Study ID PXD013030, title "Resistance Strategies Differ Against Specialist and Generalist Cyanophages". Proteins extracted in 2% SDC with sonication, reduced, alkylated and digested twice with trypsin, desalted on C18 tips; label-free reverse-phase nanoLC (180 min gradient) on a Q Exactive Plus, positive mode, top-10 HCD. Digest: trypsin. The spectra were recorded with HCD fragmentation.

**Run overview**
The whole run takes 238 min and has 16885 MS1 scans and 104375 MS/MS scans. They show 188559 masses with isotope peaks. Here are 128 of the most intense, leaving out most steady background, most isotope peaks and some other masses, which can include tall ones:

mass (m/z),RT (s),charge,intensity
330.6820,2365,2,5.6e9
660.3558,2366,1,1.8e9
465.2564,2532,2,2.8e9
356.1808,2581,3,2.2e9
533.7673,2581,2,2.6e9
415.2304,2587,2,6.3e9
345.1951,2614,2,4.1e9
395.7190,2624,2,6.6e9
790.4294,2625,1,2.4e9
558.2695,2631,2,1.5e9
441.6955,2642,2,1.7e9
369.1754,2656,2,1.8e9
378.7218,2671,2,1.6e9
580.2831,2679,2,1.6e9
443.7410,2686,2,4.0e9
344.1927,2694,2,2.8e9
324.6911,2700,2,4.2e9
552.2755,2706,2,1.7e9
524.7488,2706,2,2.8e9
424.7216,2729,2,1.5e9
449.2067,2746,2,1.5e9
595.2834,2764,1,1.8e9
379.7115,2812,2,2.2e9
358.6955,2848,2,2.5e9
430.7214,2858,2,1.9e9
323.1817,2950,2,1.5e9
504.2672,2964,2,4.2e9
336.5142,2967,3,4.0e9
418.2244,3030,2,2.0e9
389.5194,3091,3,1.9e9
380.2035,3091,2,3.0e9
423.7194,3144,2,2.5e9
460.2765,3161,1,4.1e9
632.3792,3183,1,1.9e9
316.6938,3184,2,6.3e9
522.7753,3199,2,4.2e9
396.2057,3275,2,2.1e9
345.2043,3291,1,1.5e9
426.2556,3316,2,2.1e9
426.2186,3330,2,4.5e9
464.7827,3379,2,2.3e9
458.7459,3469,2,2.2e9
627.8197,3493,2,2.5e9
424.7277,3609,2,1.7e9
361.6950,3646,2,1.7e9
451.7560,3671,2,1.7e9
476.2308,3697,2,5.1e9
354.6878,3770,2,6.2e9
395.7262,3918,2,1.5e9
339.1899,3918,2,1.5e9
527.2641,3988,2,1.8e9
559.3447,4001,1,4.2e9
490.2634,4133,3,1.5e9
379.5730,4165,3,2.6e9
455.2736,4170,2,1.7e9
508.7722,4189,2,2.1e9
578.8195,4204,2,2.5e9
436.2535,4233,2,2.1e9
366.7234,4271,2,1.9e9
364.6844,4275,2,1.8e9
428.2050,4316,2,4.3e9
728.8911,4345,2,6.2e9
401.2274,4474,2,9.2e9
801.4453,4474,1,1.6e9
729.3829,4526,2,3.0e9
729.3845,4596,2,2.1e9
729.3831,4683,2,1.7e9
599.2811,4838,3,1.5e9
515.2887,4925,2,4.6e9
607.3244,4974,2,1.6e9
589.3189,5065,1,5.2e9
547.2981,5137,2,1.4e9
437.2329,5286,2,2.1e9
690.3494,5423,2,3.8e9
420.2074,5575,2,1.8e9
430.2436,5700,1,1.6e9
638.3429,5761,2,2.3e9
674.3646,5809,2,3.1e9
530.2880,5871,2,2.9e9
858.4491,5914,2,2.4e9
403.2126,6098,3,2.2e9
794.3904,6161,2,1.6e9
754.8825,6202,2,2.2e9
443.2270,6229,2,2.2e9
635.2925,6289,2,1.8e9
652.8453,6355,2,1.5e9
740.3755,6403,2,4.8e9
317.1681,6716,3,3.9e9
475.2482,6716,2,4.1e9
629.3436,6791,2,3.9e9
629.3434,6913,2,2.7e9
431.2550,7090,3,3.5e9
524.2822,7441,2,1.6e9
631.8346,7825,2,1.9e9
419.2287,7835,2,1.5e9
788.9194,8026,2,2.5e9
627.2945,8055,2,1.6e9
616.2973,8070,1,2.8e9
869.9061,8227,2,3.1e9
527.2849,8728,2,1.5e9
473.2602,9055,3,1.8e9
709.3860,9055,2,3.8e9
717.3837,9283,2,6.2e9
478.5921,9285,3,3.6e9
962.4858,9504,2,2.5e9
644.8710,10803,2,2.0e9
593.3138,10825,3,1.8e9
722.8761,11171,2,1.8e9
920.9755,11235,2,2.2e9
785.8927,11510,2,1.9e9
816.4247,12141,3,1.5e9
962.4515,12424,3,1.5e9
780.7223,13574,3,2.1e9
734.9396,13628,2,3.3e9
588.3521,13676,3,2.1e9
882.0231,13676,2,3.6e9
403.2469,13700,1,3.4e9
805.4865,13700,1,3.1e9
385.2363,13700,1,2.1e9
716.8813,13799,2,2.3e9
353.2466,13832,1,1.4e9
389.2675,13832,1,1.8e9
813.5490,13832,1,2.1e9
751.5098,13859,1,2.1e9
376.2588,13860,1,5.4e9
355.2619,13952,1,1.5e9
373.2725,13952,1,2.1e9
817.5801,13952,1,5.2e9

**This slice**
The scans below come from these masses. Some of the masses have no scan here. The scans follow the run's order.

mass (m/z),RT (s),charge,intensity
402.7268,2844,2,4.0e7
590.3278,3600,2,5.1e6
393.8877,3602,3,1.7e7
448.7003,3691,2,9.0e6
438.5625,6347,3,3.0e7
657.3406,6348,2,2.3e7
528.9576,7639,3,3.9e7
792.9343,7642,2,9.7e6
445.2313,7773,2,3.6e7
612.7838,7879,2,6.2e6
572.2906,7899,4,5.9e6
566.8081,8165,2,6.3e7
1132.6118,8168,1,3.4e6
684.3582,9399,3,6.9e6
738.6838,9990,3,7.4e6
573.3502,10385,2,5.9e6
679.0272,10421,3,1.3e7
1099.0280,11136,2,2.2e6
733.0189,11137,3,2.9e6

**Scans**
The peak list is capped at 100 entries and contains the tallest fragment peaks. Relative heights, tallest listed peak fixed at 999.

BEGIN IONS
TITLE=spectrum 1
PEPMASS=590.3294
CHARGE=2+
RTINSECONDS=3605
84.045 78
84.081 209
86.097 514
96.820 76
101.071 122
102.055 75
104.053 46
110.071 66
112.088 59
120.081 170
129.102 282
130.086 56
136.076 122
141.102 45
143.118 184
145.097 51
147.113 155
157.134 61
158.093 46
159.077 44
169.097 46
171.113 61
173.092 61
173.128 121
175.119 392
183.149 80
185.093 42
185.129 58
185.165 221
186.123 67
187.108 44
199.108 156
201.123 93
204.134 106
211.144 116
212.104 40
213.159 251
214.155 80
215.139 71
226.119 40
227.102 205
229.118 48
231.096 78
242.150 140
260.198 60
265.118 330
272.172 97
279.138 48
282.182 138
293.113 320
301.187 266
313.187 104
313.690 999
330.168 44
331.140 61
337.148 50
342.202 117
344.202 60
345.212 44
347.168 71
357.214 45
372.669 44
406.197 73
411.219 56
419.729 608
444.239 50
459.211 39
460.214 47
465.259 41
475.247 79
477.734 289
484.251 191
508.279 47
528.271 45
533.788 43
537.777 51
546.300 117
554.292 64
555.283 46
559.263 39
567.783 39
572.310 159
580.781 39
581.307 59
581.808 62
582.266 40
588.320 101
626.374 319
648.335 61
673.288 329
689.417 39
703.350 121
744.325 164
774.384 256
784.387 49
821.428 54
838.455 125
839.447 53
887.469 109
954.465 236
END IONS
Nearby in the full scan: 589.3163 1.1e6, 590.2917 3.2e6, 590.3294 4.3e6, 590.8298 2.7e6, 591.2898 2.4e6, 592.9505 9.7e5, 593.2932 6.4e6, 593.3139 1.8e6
Rank 1: LVEPDPTRPR
Confidence: very high
Fragment annotation: 175.12 y1 | 272.17 y2 | 626.37 y5 | 313.69 y5^2+ | 838.46 y7 | 419.73 y7^2+ | 484.25 y8^2+ | 533.79 y9^2+ | 213.16 b2 | 342.20 b3 | 158.09 y1-NH3 | 821.43 y7-NH3 | 411.22 y7-NH3^2+ | 475.25 y8-H2O^2+ | 185.17 a2 | 581.81 parent-NH3^2+ | 84.05 imm. E-H2O | 86.10 imm. L/I | 102.06 imm. E | 112.09 imm. R-NH3

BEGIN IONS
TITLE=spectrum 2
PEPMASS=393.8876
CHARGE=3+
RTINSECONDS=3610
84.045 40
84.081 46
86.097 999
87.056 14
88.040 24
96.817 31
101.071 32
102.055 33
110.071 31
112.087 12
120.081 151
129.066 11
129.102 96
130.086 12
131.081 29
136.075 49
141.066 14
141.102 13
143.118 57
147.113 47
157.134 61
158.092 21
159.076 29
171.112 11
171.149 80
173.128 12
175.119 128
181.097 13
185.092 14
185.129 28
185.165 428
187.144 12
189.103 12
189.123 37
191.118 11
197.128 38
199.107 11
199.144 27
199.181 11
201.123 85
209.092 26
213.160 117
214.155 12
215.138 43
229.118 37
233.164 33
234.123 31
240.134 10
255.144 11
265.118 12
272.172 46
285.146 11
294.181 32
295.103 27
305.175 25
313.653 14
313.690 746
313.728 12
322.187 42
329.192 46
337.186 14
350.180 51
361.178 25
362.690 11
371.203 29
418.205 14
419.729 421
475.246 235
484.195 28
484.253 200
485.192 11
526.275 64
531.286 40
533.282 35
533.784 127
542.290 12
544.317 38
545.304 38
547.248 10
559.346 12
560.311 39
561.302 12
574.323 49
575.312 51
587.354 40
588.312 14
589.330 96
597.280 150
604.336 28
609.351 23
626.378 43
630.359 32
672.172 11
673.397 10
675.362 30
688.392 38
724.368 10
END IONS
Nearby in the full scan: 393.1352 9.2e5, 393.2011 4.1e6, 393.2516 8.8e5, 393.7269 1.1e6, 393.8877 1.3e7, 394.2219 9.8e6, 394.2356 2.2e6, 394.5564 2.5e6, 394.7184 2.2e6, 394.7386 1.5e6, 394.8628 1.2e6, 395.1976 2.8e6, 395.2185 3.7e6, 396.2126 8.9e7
The same neutral mass as scan 1, at another charge and at about the same time. Recurring here: scan 1's b2, y1, y2, y5, y5^2+, y7^2+, y8^2+ and y9^2+.
Rank 1: LVEPDPTRPR
Confidence: very high
Fragment annotation: 175.12 y1 | 272.17 y2 | 626.38 y5 | 313.69 y5^2+ | 371.20 y6^2+ | 419.73 y7^2+ | 484.25 y8^2+ | 533.78 y9^2+ | 213.16 b2 | 158.09 y1-NH3 | 255.14 y2-NH3 | 609.35 y5-NH3 | 305.18 y5-NH3^2+ | 724.37 y6-NH3 | 362.69 y6-NH3^2+ | 475.25 y8-H2O^2+ | 185.17 a2 | 171.11 PT-CO internal | 181.10 PT-H2O internal | 199.11 PT internal | 201.12 VE-CO internal | 229.12 VE internal | 84.05 imm. E-H2O | 86.10 imm. L/I | 88.04 imm. D | 102.06 imm. E | 112.09 imm. R-NH3

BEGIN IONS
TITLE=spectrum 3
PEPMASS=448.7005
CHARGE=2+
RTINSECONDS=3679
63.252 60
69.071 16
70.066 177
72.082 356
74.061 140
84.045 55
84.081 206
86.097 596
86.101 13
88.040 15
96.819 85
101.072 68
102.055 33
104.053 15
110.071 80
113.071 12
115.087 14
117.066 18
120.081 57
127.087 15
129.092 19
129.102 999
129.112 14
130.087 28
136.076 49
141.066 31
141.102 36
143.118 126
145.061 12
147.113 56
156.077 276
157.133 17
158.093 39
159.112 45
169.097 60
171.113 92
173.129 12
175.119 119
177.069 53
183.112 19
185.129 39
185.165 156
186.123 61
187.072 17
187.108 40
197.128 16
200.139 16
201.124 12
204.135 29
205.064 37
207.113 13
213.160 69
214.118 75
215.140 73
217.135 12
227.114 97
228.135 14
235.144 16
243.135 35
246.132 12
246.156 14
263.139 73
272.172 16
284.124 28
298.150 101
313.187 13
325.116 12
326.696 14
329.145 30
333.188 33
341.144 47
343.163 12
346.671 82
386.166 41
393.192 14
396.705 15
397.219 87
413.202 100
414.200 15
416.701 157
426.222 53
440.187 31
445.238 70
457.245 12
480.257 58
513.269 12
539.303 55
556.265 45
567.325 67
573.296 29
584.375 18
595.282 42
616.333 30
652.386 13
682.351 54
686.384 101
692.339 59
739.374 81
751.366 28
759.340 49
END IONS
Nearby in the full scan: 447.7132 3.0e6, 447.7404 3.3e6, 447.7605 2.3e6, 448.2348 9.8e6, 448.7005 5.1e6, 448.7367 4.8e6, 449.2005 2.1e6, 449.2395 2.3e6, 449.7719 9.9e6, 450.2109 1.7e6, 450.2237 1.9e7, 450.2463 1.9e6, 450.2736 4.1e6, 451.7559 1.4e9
Rank 1: M(ox)GPDFSAR
Confidence: high
Fragment annotation: 175.12 y1 | 246.16 y2 | 333.19 y3 | 480.26 y4 | 595.28 y5 | 692.34 y6 | 346.67 y6^2+ | 205.06 b2 | 158.09 y1-NH3 | 141.07 b2-CH4SO | 177.07 a2 | 416.70 parent-CH4SO^2+ | 440.19 parent-NH3^2+ | 70.07 imm. P | 88.04 imm. D | 104.05 imm. M | 120.08 imm. F | 129.11 imm. R

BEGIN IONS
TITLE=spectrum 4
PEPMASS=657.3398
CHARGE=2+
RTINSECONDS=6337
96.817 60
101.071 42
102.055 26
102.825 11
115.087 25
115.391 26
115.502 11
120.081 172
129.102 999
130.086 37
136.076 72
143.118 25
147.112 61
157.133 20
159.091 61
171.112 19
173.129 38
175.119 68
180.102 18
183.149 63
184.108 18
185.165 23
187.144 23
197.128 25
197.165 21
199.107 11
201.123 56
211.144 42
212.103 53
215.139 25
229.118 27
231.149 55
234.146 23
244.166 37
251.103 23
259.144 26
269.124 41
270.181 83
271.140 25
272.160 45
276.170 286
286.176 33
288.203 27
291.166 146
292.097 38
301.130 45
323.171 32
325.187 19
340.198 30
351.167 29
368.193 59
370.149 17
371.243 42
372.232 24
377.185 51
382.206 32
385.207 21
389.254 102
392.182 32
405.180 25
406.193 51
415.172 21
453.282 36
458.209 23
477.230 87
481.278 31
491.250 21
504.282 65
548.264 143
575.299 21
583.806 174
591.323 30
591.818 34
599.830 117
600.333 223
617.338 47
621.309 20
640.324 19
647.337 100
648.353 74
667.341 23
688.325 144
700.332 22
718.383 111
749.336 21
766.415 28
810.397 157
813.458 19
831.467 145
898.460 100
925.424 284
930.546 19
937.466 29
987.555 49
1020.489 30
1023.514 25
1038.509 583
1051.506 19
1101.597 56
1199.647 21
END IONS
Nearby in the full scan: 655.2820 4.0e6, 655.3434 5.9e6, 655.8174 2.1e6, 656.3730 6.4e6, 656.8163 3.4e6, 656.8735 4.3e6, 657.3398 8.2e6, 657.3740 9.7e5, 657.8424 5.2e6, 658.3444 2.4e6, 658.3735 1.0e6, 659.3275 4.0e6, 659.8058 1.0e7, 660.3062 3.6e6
Rank 1: FKLDYVAADGSK
Confidence: very high
Fragment annotation: 147.11 y1 | 234.15 y2 | 291.17 y3 | 406.19 y4 | 477.23 y5 | 548.26 y6 | 647.34 y7 | 810.40 y8 | 925.42 y9 | 1038.51 y10 | 583.81 y11^2+ | 276.17 b2 | 389.25 b3 | 504.28 b4 | 667.34 b5 | 766.42 b6 | 1023.51 b9 | 129.10 y1-H2O | 130.09 y1-NH3 | 1020.49 y10-H2O | 259.14 b2-NH3 | 371.24 b3-H2O | 372.23 b3-NH3 | 143.12 VA-CO internal | 171.11 VA internal | 201.12 LD-CO internal | 229.12 LD internal | 392.18 LDY internal | 491.25 LDYV internal | 120.08 imm. F | 136.08 imm. Y
Likely also present: IPNGVLTSNQIR (2+), giving 175.12 y1 | 211.14 b2 | 288.20 y2 | 325.19 b3 | 382.21 b4 | 481.28 b5 | 617.34 y5 | 718.38 y6 | 831.47 y7 | 987.56 y9 | 1101.60 y10

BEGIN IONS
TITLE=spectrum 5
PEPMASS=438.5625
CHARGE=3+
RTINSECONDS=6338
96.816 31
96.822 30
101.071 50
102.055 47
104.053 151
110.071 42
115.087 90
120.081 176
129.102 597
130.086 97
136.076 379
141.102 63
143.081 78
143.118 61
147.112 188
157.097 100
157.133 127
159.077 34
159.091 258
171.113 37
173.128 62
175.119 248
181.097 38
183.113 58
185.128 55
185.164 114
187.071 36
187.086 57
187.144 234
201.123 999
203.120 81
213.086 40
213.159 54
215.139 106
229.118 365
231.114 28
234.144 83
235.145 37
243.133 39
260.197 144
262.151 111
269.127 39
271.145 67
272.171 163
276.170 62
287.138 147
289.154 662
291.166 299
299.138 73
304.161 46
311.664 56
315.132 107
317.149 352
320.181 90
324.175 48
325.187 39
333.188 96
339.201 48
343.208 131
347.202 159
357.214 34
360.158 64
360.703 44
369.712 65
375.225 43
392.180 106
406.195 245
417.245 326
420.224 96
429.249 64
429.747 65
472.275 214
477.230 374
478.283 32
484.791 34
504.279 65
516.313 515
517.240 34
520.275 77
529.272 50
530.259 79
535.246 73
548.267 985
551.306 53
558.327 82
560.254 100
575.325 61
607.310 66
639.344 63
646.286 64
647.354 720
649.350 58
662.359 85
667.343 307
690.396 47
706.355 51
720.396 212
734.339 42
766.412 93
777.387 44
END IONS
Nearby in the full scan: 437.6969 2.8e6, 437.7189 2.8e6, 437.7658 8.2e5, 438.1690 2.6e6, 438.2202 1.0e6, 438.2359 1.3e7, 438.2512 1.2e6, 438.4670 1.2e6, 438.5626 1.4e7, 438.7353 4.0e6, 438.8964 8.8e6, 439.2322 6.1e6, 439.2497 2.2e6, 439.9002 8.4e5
Same neutral mass as scan 4, in a different charge state and at about the same time. Recurring here: that scan's b5, b6, y1, y2, y3, y4, y5 and y6.
Rank 1: FKLDYVAADGSK
Confidence: very high
Fragment annotation: 147.11 y1 | 234.14 y2 | 291.17 y3 | 406.20 y4 | 477.23 y5 | 548.27 y6 | 276.17 b2 | 504.28 b4 | 667.34 b5 | 766.41 b6 | 129.10 y1-H2O | 130.09 y1-NH3 | 530.26 y6-H2O | 639.34 a5 | 315.13 AADG internal | 357.21 KLD internal | 392.18 LDY internal | 520.28 KLDY internal | 120.08 imm. F | 136.08 imm. Y

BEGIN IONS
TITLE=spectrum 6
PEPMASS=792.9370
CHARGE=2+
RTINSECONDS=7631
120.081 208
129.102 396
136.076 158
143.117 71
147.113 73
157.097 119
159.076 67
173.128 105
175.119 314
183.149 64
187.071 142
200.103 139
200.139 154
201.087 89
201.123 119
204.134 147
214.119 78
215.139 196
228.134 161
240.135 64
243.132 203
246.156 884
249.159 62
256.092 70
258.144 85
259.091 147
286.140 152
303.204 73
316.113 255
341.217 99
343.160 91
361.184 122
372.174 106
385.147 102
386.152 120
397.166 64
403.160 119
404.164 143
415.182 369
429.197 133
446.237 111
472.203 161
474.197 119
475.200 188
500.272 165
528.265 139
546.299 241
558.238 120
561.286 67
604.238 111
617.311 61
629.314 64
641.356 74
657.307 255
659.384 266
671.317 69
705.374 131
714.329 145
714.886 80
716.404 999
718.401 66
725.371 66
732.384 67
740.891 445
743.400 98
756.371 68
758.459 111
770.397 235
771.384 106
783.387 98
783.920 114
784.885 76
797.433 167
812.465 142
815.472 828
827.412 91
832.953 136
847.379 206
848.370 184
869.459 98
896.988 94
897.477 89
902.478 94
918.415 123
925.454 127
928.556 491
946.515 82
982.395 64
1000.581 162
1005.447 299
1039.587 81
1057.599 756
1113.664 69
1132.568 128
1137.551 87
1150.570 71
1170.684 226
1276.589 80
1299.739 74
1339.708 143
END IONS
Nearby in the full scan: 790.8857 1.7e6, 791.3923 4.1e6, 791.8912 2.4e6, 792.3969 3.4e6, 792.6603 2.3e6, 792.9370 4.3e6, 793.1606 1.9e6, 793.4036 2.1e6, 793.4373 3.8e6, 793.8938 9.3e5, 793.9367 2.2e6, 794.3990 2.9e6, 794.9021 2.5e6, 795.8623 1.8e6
Rank 1: VGEEIEIVGIK(cam)DAR
Confidence: high
Fragment annotation: 175.12 y1 | 246.16 y2 | 361.18 y3 | 546.30 y4 | 659.38 y5 | 716.40 y6 | 815.47 y7 | 928.56 y8 | 1057.60 y9 | 1170.68 y10 | 714.89 y12^2+ | 743.40 y13^2+ | 157.10 b2 | 286.14 b3 | 415.18 b4 | 528.27 b5 | 657.31 b6 | 770.40 b7 | 869.46 b8 | 1339.71 b12 | 641.36 y11-H2O^2+ | 129.10 a2 | 258.14 a3 | 500.27 a5 | 629.31 a6 | 783.92 parent-H2O^2+ | 159.08 GE-CO internal | 187.07 GE internal | 215.14 EI-CO internal | 243.13 EI internal | 259.09 EE internal | 316.11 GEE internal | 372.17 EEI internal | 429.20 GEEI internal

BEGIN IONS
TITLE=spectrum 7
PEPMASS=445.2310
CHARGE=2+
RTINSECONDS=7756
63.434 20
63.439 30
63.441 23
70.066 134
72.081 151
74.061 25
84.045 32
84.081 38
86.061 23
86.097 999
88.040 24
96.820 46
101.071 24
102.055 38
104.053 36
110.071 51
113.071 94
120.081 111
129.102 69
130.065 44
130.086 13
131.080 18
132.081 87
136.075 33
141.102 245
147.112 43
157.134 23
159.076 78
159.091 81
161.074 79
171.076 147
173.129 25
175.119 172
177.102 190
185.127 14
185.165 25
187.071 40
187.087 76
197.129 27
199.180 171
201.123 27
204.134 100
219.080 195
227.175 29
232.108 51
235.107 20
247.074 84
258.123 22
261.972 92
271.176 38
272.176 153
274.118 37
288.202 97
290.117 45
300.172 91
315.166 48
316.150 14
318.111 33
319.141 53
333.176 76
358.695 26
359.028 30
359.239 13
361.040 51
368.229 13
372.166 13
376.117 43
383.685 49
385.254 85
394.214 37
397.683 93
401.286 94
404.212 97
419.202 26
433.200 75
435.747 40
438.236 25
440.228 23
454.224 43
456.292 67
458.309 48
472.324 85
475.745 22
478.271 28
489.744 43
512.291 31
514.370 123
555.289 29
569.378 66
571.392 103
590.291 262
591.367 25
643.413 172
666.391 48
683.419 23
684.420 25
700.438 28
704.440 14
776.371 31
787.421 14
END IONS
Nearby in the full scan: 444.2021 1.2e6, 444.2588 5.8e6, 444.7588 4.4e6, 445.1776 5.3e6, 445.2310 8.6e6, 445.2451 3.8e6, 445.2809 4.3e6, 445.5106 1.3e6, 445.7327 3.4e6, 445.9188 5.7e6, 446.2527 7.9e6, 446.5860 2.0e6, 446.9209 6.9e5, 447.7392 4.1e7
Rank 1: LWWAEGK
Confidence: very high
Fragment annotation: 147.11 y1 | 204.13 y2 | 333.18 y3 | 404.21 y4 | 590.29 y5 | 776.37 y6 | 300.17 b2 | 129.10 y1-H2O | 130.09 y1-NH3 | 315.17 y3-H2O | 316.15 y3-NH3 | 272.18 a2 | 84.05 imm. E-H2O | 84.08 imm. K-NH3 | 86.10 imm. L/I | 102.06 imm. E | 159.09 imm. W
Likely also present: DMEIILR (2+), giving 175.12 y1 | 247.07 b2 | 288.20 y2 | 376.12 b3 | 401.29 y3 | 514.37 y4 | 643.41 y5

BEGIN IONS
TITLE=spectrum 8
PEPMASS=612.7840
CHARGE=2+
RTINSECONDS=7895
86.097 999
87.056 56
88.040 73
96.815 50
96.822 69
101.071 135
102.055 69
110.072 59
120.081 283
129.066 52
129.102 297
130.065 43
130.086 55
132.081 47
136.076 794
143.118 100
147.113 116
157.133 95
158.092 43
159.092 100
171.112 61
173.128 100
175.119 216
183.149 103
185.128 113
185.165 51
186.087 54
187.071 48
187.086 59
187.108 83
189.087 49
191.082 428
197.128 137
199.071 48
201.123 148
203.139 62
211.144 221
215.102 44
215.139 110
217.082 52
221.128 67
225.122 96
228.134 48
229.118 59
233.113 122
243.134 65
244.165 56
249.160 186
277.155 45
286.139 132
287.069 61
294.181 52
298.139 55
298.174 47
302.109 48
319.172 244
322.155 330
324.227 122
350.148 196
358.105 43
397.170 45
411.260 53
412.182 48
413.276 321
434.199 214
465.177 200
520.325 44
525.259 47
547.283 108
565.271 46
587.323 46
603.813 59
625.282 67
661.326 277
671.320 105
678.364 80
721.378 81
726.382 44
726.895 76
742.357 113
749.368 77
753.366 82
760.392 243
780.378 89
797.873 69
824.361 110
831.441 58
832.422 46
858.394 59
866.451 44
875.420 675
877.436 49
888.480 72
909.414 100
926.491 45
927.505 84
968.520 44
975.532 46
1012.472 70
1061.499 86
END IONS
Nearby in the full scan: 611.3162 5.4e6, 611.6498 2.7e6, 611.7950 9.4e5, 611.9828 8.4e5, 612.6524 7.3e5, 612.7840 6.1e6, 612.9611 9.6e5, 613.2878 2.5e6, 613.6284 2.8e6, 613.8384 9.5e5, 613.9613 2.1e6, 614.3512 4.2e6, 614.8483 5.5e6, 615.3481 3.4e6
Rank 1: YWDVNLN(deam)GSR
Confidence: very high
Fragment annotation: 175.12 y1 | 319.17 y3 | 434.20 y4 | 547.28 y5 | 661.33 y6 | 760.39 y7 | 875.42 y8 | 1061.50 y9 | 350.15 b2 | 465.18 b3 | 158.09 y1-NH3 | 858.39 y8-NH3 | 322.16 a2 | 286.14 LN(deam)G internal | 86.10 imm. L/I | 87.06 imm. N | 88.04 imm. D | 136.08 imm. Y | 159.09 imm. W

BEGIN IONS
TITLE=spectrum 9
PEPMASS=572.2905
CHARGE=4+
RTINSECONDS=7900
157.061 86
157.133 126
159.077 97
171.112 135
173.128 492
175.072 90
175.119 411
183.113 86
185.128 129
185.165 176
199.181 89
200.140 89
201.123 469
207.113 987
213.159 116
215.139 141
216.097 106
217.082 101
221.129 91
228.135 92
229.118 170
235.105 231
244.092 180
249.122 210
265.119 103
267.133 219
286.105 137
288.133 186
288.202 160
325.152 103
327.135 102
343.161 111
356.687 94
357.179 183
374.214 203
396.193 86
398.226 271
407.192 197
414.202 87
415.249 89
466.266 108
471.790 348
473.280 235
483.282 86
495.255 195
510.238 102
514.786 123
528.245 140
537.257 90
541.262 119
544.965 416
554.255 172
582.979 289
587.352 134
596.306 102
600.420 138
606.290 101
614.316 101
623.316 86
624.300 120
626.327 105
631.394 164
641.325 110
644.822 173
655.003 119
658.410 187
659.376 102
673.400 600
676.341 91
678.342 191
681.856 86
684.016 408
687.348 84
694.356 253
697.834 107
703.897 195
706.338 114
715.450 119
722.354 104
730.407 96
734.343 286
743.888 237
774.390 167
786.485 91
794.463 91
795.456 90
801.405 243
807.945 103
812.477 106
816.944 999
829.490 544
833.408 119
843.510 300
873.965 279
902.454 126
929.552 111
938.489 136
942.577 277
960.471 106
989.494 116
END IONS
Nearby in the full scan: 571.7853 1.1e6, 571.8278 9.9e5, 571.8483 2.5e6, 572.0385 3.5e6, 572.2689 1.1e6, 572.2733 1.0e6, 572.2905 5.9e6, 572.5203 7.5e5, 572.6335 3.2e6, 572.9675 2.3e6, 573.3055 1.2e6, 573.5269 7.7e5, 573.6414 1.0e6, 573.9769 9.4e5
Rank 1: AYSSENPEAVRDGIHADALLR at M+2
Confidence: very high
Fragment annotation: 175.12 y1 | 288.20 y2 | 587.35 y5 | 398.23 y7^2+ | 483.28 y9^2+ | 703.90 y13^2+ | 816.94 y15^2+ | 544.97 y15^3+ | 873.97 y16^2+ | 582.98 y16^3+ | 938.49 y17^2+ | 655.00 y18^3+ | 684.02 y19^3+ | 235.11 b2 | 659.38 y12-H2O^2+ | 807.95 y15-H2O^2+ | 207.11 a2

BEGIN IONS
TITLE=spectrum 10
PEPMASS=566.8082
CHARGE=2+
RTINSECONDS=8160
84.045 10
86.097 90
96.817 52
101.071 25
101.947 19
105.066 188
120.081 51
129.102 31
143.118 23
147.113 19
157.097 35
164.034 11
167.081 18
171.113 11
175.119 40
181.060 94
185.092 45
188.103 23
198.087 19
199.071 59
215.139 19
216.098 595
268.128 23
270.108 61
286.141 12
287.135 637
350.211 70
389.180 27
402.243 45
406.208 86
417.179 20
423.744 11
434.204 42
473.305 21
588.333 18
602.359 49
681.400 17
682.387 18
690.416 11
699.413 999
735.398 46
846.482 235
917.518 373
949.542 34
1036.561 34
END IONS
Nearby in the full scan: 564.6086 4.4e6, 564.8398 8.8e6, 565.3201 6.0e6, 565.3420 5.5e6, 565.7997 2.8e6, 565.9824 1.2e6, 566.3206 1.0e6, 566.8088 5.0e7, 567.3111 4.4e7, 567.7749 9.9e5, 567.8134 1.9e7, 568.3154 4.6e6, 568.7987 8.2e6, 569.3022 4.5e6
Rank 1: SQAFPSIGGLR
Confidence: very high
Fragment annotation: 175.12 y1 | 402.24 y4 | 602.36 y6 | 699.41 y7 | 350.21 y7^2+ | 846.48 y8 | 423.74 y8^2+ | 917.52 y9 | 216.10 b2 | 287.14 b3 | 434.20 b4 | 681.40 y7-H2O | 682.39 y7-NH3 | 198.09 b2-H2O | 199.07 b2-NH3 | 270.11 b3-NH3 | 417.18 b4-NH3 | 188.10 a2 | 406.21 a4 | 143.12 IG-CO internal | 157.10 PS-CO internal | 167.08 PS-H2O internal | 171.11 IG internal | 185.09 PS internal | 84.05 imm. Q-NH3 | 86.10 imm. L/I | 101.07 imm. Q | 120.08 imm. F

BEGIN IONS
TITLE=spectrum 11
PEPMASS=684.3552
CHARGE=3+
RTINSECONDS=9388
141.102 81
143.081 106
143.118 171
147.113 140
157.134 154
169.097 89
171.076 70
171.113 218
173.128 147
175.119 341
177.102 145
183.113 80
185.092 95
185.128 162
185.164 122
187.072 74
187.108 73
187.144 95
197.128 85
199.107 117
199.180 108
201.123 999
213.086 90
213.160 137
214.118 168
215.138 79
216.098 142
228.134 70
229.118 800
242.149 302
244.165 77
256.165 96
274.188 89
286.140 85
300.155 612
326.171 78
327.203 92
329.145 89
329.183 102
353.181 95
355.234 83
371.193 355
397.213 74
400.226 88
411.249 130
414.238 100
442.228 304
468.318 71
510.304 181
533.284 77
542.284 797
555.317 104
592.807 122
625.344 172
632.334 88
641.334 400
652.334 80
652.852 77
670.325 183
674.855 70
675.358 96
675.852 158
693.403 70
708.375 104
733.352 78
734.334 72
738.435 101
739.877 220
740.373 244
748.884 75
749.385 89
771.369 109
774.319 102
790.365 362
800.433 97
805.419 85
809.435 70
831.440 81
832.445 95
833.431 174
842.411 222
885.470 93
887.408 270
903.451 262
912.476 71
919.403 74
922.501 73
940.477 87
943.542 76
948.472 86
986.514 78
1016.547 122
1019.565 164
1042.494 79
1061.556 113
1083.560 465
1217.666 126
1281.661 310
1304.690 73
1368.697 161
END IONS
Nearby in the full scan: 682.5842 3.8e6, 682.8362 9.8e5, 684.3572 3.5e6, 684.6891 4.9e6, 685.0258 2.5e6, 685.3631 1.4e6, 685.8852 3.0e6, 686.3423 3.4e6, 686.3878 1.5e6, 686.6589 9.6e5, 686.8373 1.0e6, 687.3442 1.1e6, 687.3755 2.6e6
Rank 1: DLAAALQSPTPTM(ox)IDVHVR
Confidence: very high
Fragment annotation: 175.12 y1 | 274.19 y2 | 411.25 y3 | 625.34 y5 | 738.44 y6 | 885.47 y7 | 986.51 y8 | 1083.56 y9 | 542.28 y9^2+ | 592.81 y10^2+ | 1281.66 y11 | 641.33 y11^2+ | 1368.70 y12 | 748.88 y13^2+ | 805.42 y14^2+ | 229.12 b2 | 300.16 b3 | 371.19 b4 | 442.23 b5 | 555.32 b6 | 1019.57 y9-CH4SO | 533.28 y9-H2O^2+ | 1217.67 y11-CH4SO | 632.33 y11-H2O^2+ | 1304.69 y12-CH4SO | 675.85 y12-H2O^2+ | 739.88 y13-H2O^2+ | 740.37 y13-NH3^2+ | 353.18 b4-H2O | 201.12 a2 | 143.08 AA internal | 157.13 LA-CO internal | 171.11 PT-CO internal | 185.09 SP internal | 185.13 LA internal | 199.11 PT internal | 214.12 AAA internal | 216.10 QS internal | 242.15 LQ internal | 256.17 LAA internal | 286.14 SPT internal | 327.20 LAAA internal | 329.18 LQS internal | 749.39 y13^2+ M+1

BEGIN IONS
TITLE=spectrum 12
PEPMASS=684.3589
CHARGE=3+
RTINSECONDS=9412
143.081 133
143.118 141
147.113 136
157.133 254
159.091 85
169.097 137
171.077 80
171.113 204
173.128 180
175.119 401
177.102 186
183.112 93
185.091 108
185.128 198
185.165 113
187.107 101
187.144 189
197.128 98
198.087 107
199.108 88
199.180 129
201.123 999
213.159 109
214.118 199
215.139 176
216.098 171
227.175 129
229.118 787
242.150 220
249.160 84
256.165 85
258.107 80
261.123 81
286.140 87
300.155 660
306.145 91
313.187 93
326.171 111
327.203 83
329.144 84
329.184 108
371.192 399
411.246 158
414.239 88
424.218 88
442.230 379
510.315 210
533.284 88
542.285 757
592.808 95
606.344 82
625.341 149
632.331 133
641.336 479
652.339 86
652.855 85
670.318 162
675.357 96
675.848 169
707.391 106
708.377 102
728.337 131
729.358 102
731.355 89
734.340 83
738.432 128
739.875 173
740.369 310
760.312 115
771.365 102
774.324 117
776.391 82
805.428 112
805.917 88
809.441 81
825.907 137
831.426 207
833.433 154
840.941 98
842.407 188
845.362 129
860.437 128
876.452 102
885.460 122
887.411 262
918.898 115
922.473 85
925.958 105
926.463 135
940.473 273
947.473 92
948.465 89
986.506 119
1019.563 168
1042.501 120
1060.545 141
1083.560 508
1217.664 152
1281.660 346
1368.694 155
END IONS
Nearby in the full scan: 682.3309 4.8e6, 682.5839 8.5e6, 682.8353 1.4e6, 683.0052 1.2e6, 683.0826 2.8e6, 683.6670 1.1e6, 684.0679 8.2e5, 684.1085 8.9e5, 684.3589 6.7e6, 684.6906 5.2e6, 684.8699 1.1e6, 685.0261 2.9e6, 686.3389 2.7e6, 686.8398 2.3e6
The same precursor as scan 11 and at about the same time. The peaks in common include that scan's y8, y9, y9^2+, y10^2+, y11, y11^2+, y12 and y14^2+.
Rank 1: DLAAALQSPTPTM(ox)IDVHVR
Confidence: very high
Fragment annotation: 175.12 y1 | 411.25 y3 | 510.32 y4 | 625.34 y5 | 738.43 y6 | 885.46 y7 | 986.51 y8 | 1083.56 y9 | 542.29 y9^2+ | 592.81 y10^2+ | 1281.66 y11 | 641.34 y11^2+ | 1368.69 y12 | 805.43 y14^2+ | 840.94 y15^2+ | 876.45 y16^2+ | 229.12 b2 | 300.16 b3 | 371.19 b4 | 442.23 b5 | 1019.56 y9-CH4SO | 533.28 y9-H2O^2+ | 1217.66 y11-CH4SO | 632.33 y11-H2O^2+ | 675.85 y12-H2O^2+ | 739.88 y13-H2O^2+ | 740.37 y13-NH3^2+ | 424.22 b5-H2O | 201.12 a2 | 143.08 AA internal | 157.13 LA-CO internal | 171.11 PT-CO internal | 185.09 SP internal | 185.13 LA internal | 198.09 QS-H2O internal | 199.11 PT internal | 214.12 AAA internal | 216.10 QS internal | 242.15 LQ internal | 256.17 LAA internal | 286.14 SPT internal | 313.19 ALQ internal | 327.20 LAAA internal | 329.18 LQS internal

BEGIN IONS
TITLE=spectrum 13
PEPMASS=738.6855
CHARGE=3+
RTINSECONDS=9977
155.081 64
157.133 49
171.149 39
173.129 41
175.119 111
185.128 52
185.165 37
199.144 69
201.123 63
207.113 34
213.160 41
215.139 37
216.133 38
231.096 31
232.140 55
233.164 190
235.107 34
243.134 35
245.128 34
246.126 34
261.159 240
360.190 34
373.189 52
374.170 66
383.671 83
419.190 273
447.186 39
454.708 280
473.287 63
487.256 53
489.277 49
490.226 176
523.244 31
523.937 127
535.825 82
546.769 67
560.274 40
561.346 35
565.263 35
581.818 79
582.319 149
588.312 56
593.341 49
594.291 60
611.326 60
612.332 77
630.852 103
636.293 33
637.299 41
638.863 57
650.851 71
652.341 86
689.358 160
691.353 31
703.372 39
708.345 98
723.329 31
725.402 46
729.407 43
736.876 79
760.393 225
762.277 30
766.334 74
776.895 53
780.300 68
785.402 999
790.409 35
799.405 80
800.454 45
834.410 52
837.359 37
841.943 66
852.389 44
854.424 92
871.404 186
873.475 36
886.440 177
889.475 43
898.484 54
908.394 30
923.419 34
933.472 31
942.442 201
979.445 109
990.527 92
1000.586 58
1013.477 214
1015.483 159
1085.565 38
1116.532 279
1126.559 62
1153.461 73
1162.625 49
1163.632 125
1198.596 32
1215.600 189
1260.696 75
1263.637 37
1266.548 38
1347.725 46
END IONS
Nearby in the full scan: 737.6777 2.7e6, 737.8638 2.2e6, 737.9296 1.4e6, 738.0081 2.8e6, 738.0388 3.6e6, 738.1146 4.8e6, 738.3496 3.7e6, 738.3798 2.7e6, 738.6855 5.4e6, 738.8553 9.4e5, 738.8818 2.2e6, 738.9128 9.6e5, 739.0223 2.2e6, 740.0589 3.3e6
Rank 1: IAM(ox)DLYEASTDNLATDLGQR at M+1
Confidence: high
Fragment annotation: 175.12 y1 | 473.29 y4 | 588.31 y5 | 689.36 y6 | 760.39 y7 | 873.48 y8 | 185.13 b2 | 447.19 b4 | 560.27 b5 | 723.33 b6 | 852.39 b7 | 923.42 b8 | 637.30 y12-NH3^2+ | 157.13 a2

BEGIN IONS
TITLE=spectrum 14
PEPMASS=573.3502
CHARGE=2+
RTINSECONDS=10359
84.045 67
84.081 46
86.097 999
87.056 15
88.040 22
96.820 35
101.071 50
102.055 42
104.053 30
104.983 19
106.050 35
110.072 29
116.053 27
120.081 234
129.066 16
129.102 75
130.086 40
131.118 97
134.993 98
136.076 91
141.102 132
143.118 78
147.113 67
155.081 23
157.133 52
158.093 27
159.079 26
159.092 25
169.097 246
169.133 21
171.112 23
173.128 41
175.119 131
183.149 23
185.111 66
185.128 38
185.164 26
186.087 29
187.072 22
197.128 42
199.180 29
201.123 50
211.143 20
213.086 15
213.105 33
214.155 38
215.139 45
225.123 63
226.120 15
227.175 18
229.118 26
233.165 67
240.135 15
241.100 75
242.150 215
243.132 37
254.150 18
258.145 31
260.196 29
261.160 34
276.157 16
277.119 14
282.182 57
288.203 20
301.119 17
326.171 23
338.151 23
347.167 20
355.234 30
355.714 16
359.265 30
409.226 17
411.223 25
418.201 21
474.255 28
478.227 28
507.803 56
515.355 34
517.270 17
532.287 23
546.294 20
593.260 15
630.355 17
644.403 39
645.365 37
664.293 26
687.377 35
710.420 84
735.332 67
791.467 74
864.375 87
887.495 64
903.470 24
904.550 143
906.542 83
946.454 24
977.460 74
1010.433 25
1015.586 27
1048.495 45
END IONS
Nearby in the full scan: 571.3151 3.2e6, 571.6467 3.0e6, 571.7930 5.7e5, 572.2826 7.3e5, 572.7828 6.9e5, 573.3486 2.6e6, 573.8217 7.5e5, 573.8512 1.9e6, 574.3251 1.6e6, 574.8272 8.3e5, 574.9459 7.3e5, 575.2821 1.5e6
Rank 1: not identified

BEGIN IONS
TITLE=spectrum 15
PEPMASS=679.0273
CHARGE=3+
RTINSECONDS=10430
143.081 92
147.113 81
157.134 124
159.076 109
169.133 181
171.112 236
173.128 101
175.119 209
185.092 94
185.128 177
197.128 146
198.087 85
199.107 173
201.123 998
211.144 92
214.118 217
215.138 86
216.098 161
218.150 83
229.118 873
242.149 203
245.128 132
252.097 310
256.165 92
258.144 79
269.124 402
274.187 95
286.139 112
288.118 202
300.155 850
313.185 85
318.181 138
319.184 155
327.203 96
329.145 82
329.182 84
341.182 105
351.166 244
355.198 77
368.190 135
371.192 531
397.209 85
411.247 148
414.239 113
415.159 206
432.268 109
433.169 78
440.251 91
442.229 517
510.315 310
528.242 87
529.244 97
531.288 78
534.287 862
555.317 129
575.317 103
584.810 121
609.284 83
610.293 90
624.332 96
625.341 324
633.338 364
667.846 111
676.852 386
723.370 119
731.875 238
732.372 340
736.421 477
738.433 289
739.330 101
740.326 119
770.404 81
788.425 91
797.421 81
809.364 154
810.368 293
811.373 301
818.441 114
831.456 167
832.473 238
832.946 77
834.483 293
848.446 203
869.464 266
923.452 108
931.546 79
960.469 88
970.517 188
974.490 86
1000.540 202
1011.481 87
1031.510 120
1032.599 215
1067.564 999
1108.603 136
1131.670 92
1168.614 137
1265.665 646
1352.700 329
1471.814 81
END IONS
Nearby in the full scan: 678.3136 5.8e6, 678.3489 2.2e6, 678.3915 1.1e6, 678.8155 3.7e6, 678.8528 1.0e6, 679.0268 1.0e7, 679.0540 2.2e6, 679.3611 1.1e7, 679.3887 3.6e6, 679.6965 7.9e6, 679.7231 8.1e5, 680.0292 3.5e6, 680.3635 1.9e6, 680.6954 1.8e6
Compared with scan 11, this peptide measures about 15.98 Da lighter. Recurring here: scan 11's b3, b4, b5, b6, y1, y2, y3 and y5. Shifted by that mass, divided by the ion's charge: that scan's y8 to 970.52, y9 to 1067.56, y9^2+ to 534.29, y10^2+ to 584.81, y11 to 1265.67.
Rank 1: DLAAALQSPTPTMIDVHVR
Confidence: very high
Fragment annotation: 175.12 y1 | 274.19 y2 | 411.25 y3 | 510.32 y4 | 625.34 y5 | 869.46 y7 | 970.52 y8 | 1067.56 y9 | 534.29 y9^2+ | 1168.61 y10 | 584.81 y10^2+ | 1265.67 y11 | 633.34 y11^2+ | 1352.70 y12 | 676.85 y12^2+ | 797.42 y14^2+ | 832.95 y15^2+ | 229.12 b2 | 300.16 b3 | 371.19 b4 | 442.23 b5 | 555.32 b6 | 770.40 b8 | 624.33 y11-H2O^2+ | 667.85 y12-H2O^2+ | 731.88 y13-H2O^2+ | 732.37 y13-NH3^2+ | 788.43 y14-H2O^2+ | 201.12 a2 | 143.08 AA internal | 157.13 LA-CO internal | 171.11 PT-CO internal | 185.09 SP internal | 185.13 LA internal | 198.09 QS-H2O internal | 199.11 PT internal | 214.12 AAA internal | 216.10 QS internal | 242.15 LQ internal | 256.17 LAA internal | 286.14 SPT internal | 313.19 ALQ internal | 327.20 LAAA internal | 329.18 LQS internal | 397.21 PTPT internal

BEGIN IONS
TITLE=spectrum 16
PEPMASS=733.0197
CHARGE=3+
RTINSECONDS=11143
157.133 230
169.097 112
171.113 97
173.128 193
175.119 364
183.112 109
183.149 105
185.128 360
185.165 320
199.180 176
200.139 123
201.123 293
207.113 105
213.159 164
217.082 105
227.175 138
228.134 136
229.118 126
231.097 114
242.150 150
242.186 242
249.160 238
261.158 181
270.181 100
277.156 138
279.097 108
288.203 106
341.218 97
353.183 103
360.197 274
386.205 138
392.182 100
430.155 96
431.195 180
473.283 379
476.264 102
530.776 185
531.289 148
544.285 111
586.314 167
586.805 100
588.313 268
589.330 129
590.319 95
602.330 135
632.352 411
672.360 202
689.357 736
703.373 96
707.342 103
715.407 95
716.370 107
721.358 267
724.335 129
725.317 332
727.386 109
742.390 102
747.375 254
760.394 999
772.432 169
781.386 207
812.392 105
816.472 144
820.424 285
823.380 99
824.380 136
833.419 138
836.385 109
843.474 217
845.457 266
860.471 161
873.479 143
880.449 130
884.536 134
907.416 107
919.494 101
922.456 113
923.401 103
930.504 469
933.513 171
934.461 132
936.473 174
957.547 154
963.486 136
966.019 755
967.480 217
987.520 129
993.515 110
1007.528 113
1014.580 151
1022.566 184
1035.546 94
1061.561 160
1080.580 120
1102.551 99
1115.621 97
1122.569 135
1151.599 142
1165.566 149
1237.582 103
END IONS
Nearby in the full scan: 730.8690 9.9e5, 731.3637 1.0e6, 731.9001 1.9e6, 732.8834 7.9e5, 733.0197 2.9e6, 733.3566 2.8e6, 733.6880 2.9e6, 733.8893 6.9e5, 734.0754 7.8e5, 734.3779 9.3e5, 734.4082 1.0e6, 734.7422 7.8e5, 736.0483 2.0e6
Rank 1: IAMDLYEASTDNLATDLGQR
Confidence: very high
Fragment annotation: 175.12 y1 | 360.20 y3 | 473.28 y4 | 588.31 y5 | 689.36 y6 | 760.39 y7 | 873.48 y8 | 987.52 y9 | 1102.55 y10 | 185.13 b2 | 431.20 b4 | 544.29 b5 | 707.34 b6 | 836.39 b7 | 907.42 b8 | 742.39 y7-H2O | 157.13 a2 | 392.18 DLY internal

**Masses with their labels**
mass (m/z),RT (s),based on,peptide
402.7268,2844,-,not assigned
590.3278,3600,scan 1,LVEPDPTRPR
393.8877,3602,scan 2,LVEPDPTRPR
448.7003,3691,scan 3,M(ox)GPDFSAR
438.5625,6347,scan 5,FKLDYVAADGSK
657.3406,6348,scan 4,FKLDYVAADGSK
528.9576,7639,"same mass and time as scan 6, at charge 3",VGEEIEIVGIK(cam)DAR
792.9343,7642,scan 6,VGEEIEIVGIK(cam)DAR
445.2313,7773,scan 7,LWWAEGK
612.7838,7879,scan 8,YWDVNLN(deam)GSR
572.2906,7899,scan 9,AYSSENPEAVRDGIHADALLR at M+2
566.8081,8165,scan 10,SQAFPSIGGLR
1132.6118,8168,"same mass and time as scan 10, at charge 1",SQAFPSIGGLR
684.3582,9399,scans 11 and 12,DLAAALQSPTPTM(ox)IDVHVR
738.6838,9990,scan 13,IAM(ox)DLYEASTDNLATDLGQR at M+1
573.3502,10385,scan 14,not assigned
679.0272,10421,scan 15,DLAAALQSPTPTMIDVHVR
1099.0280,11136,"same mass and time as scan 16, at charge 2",IAMDLYEASTDNLATDLGQR
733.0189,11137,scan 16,IAMDLYEASTDNLATDLGQR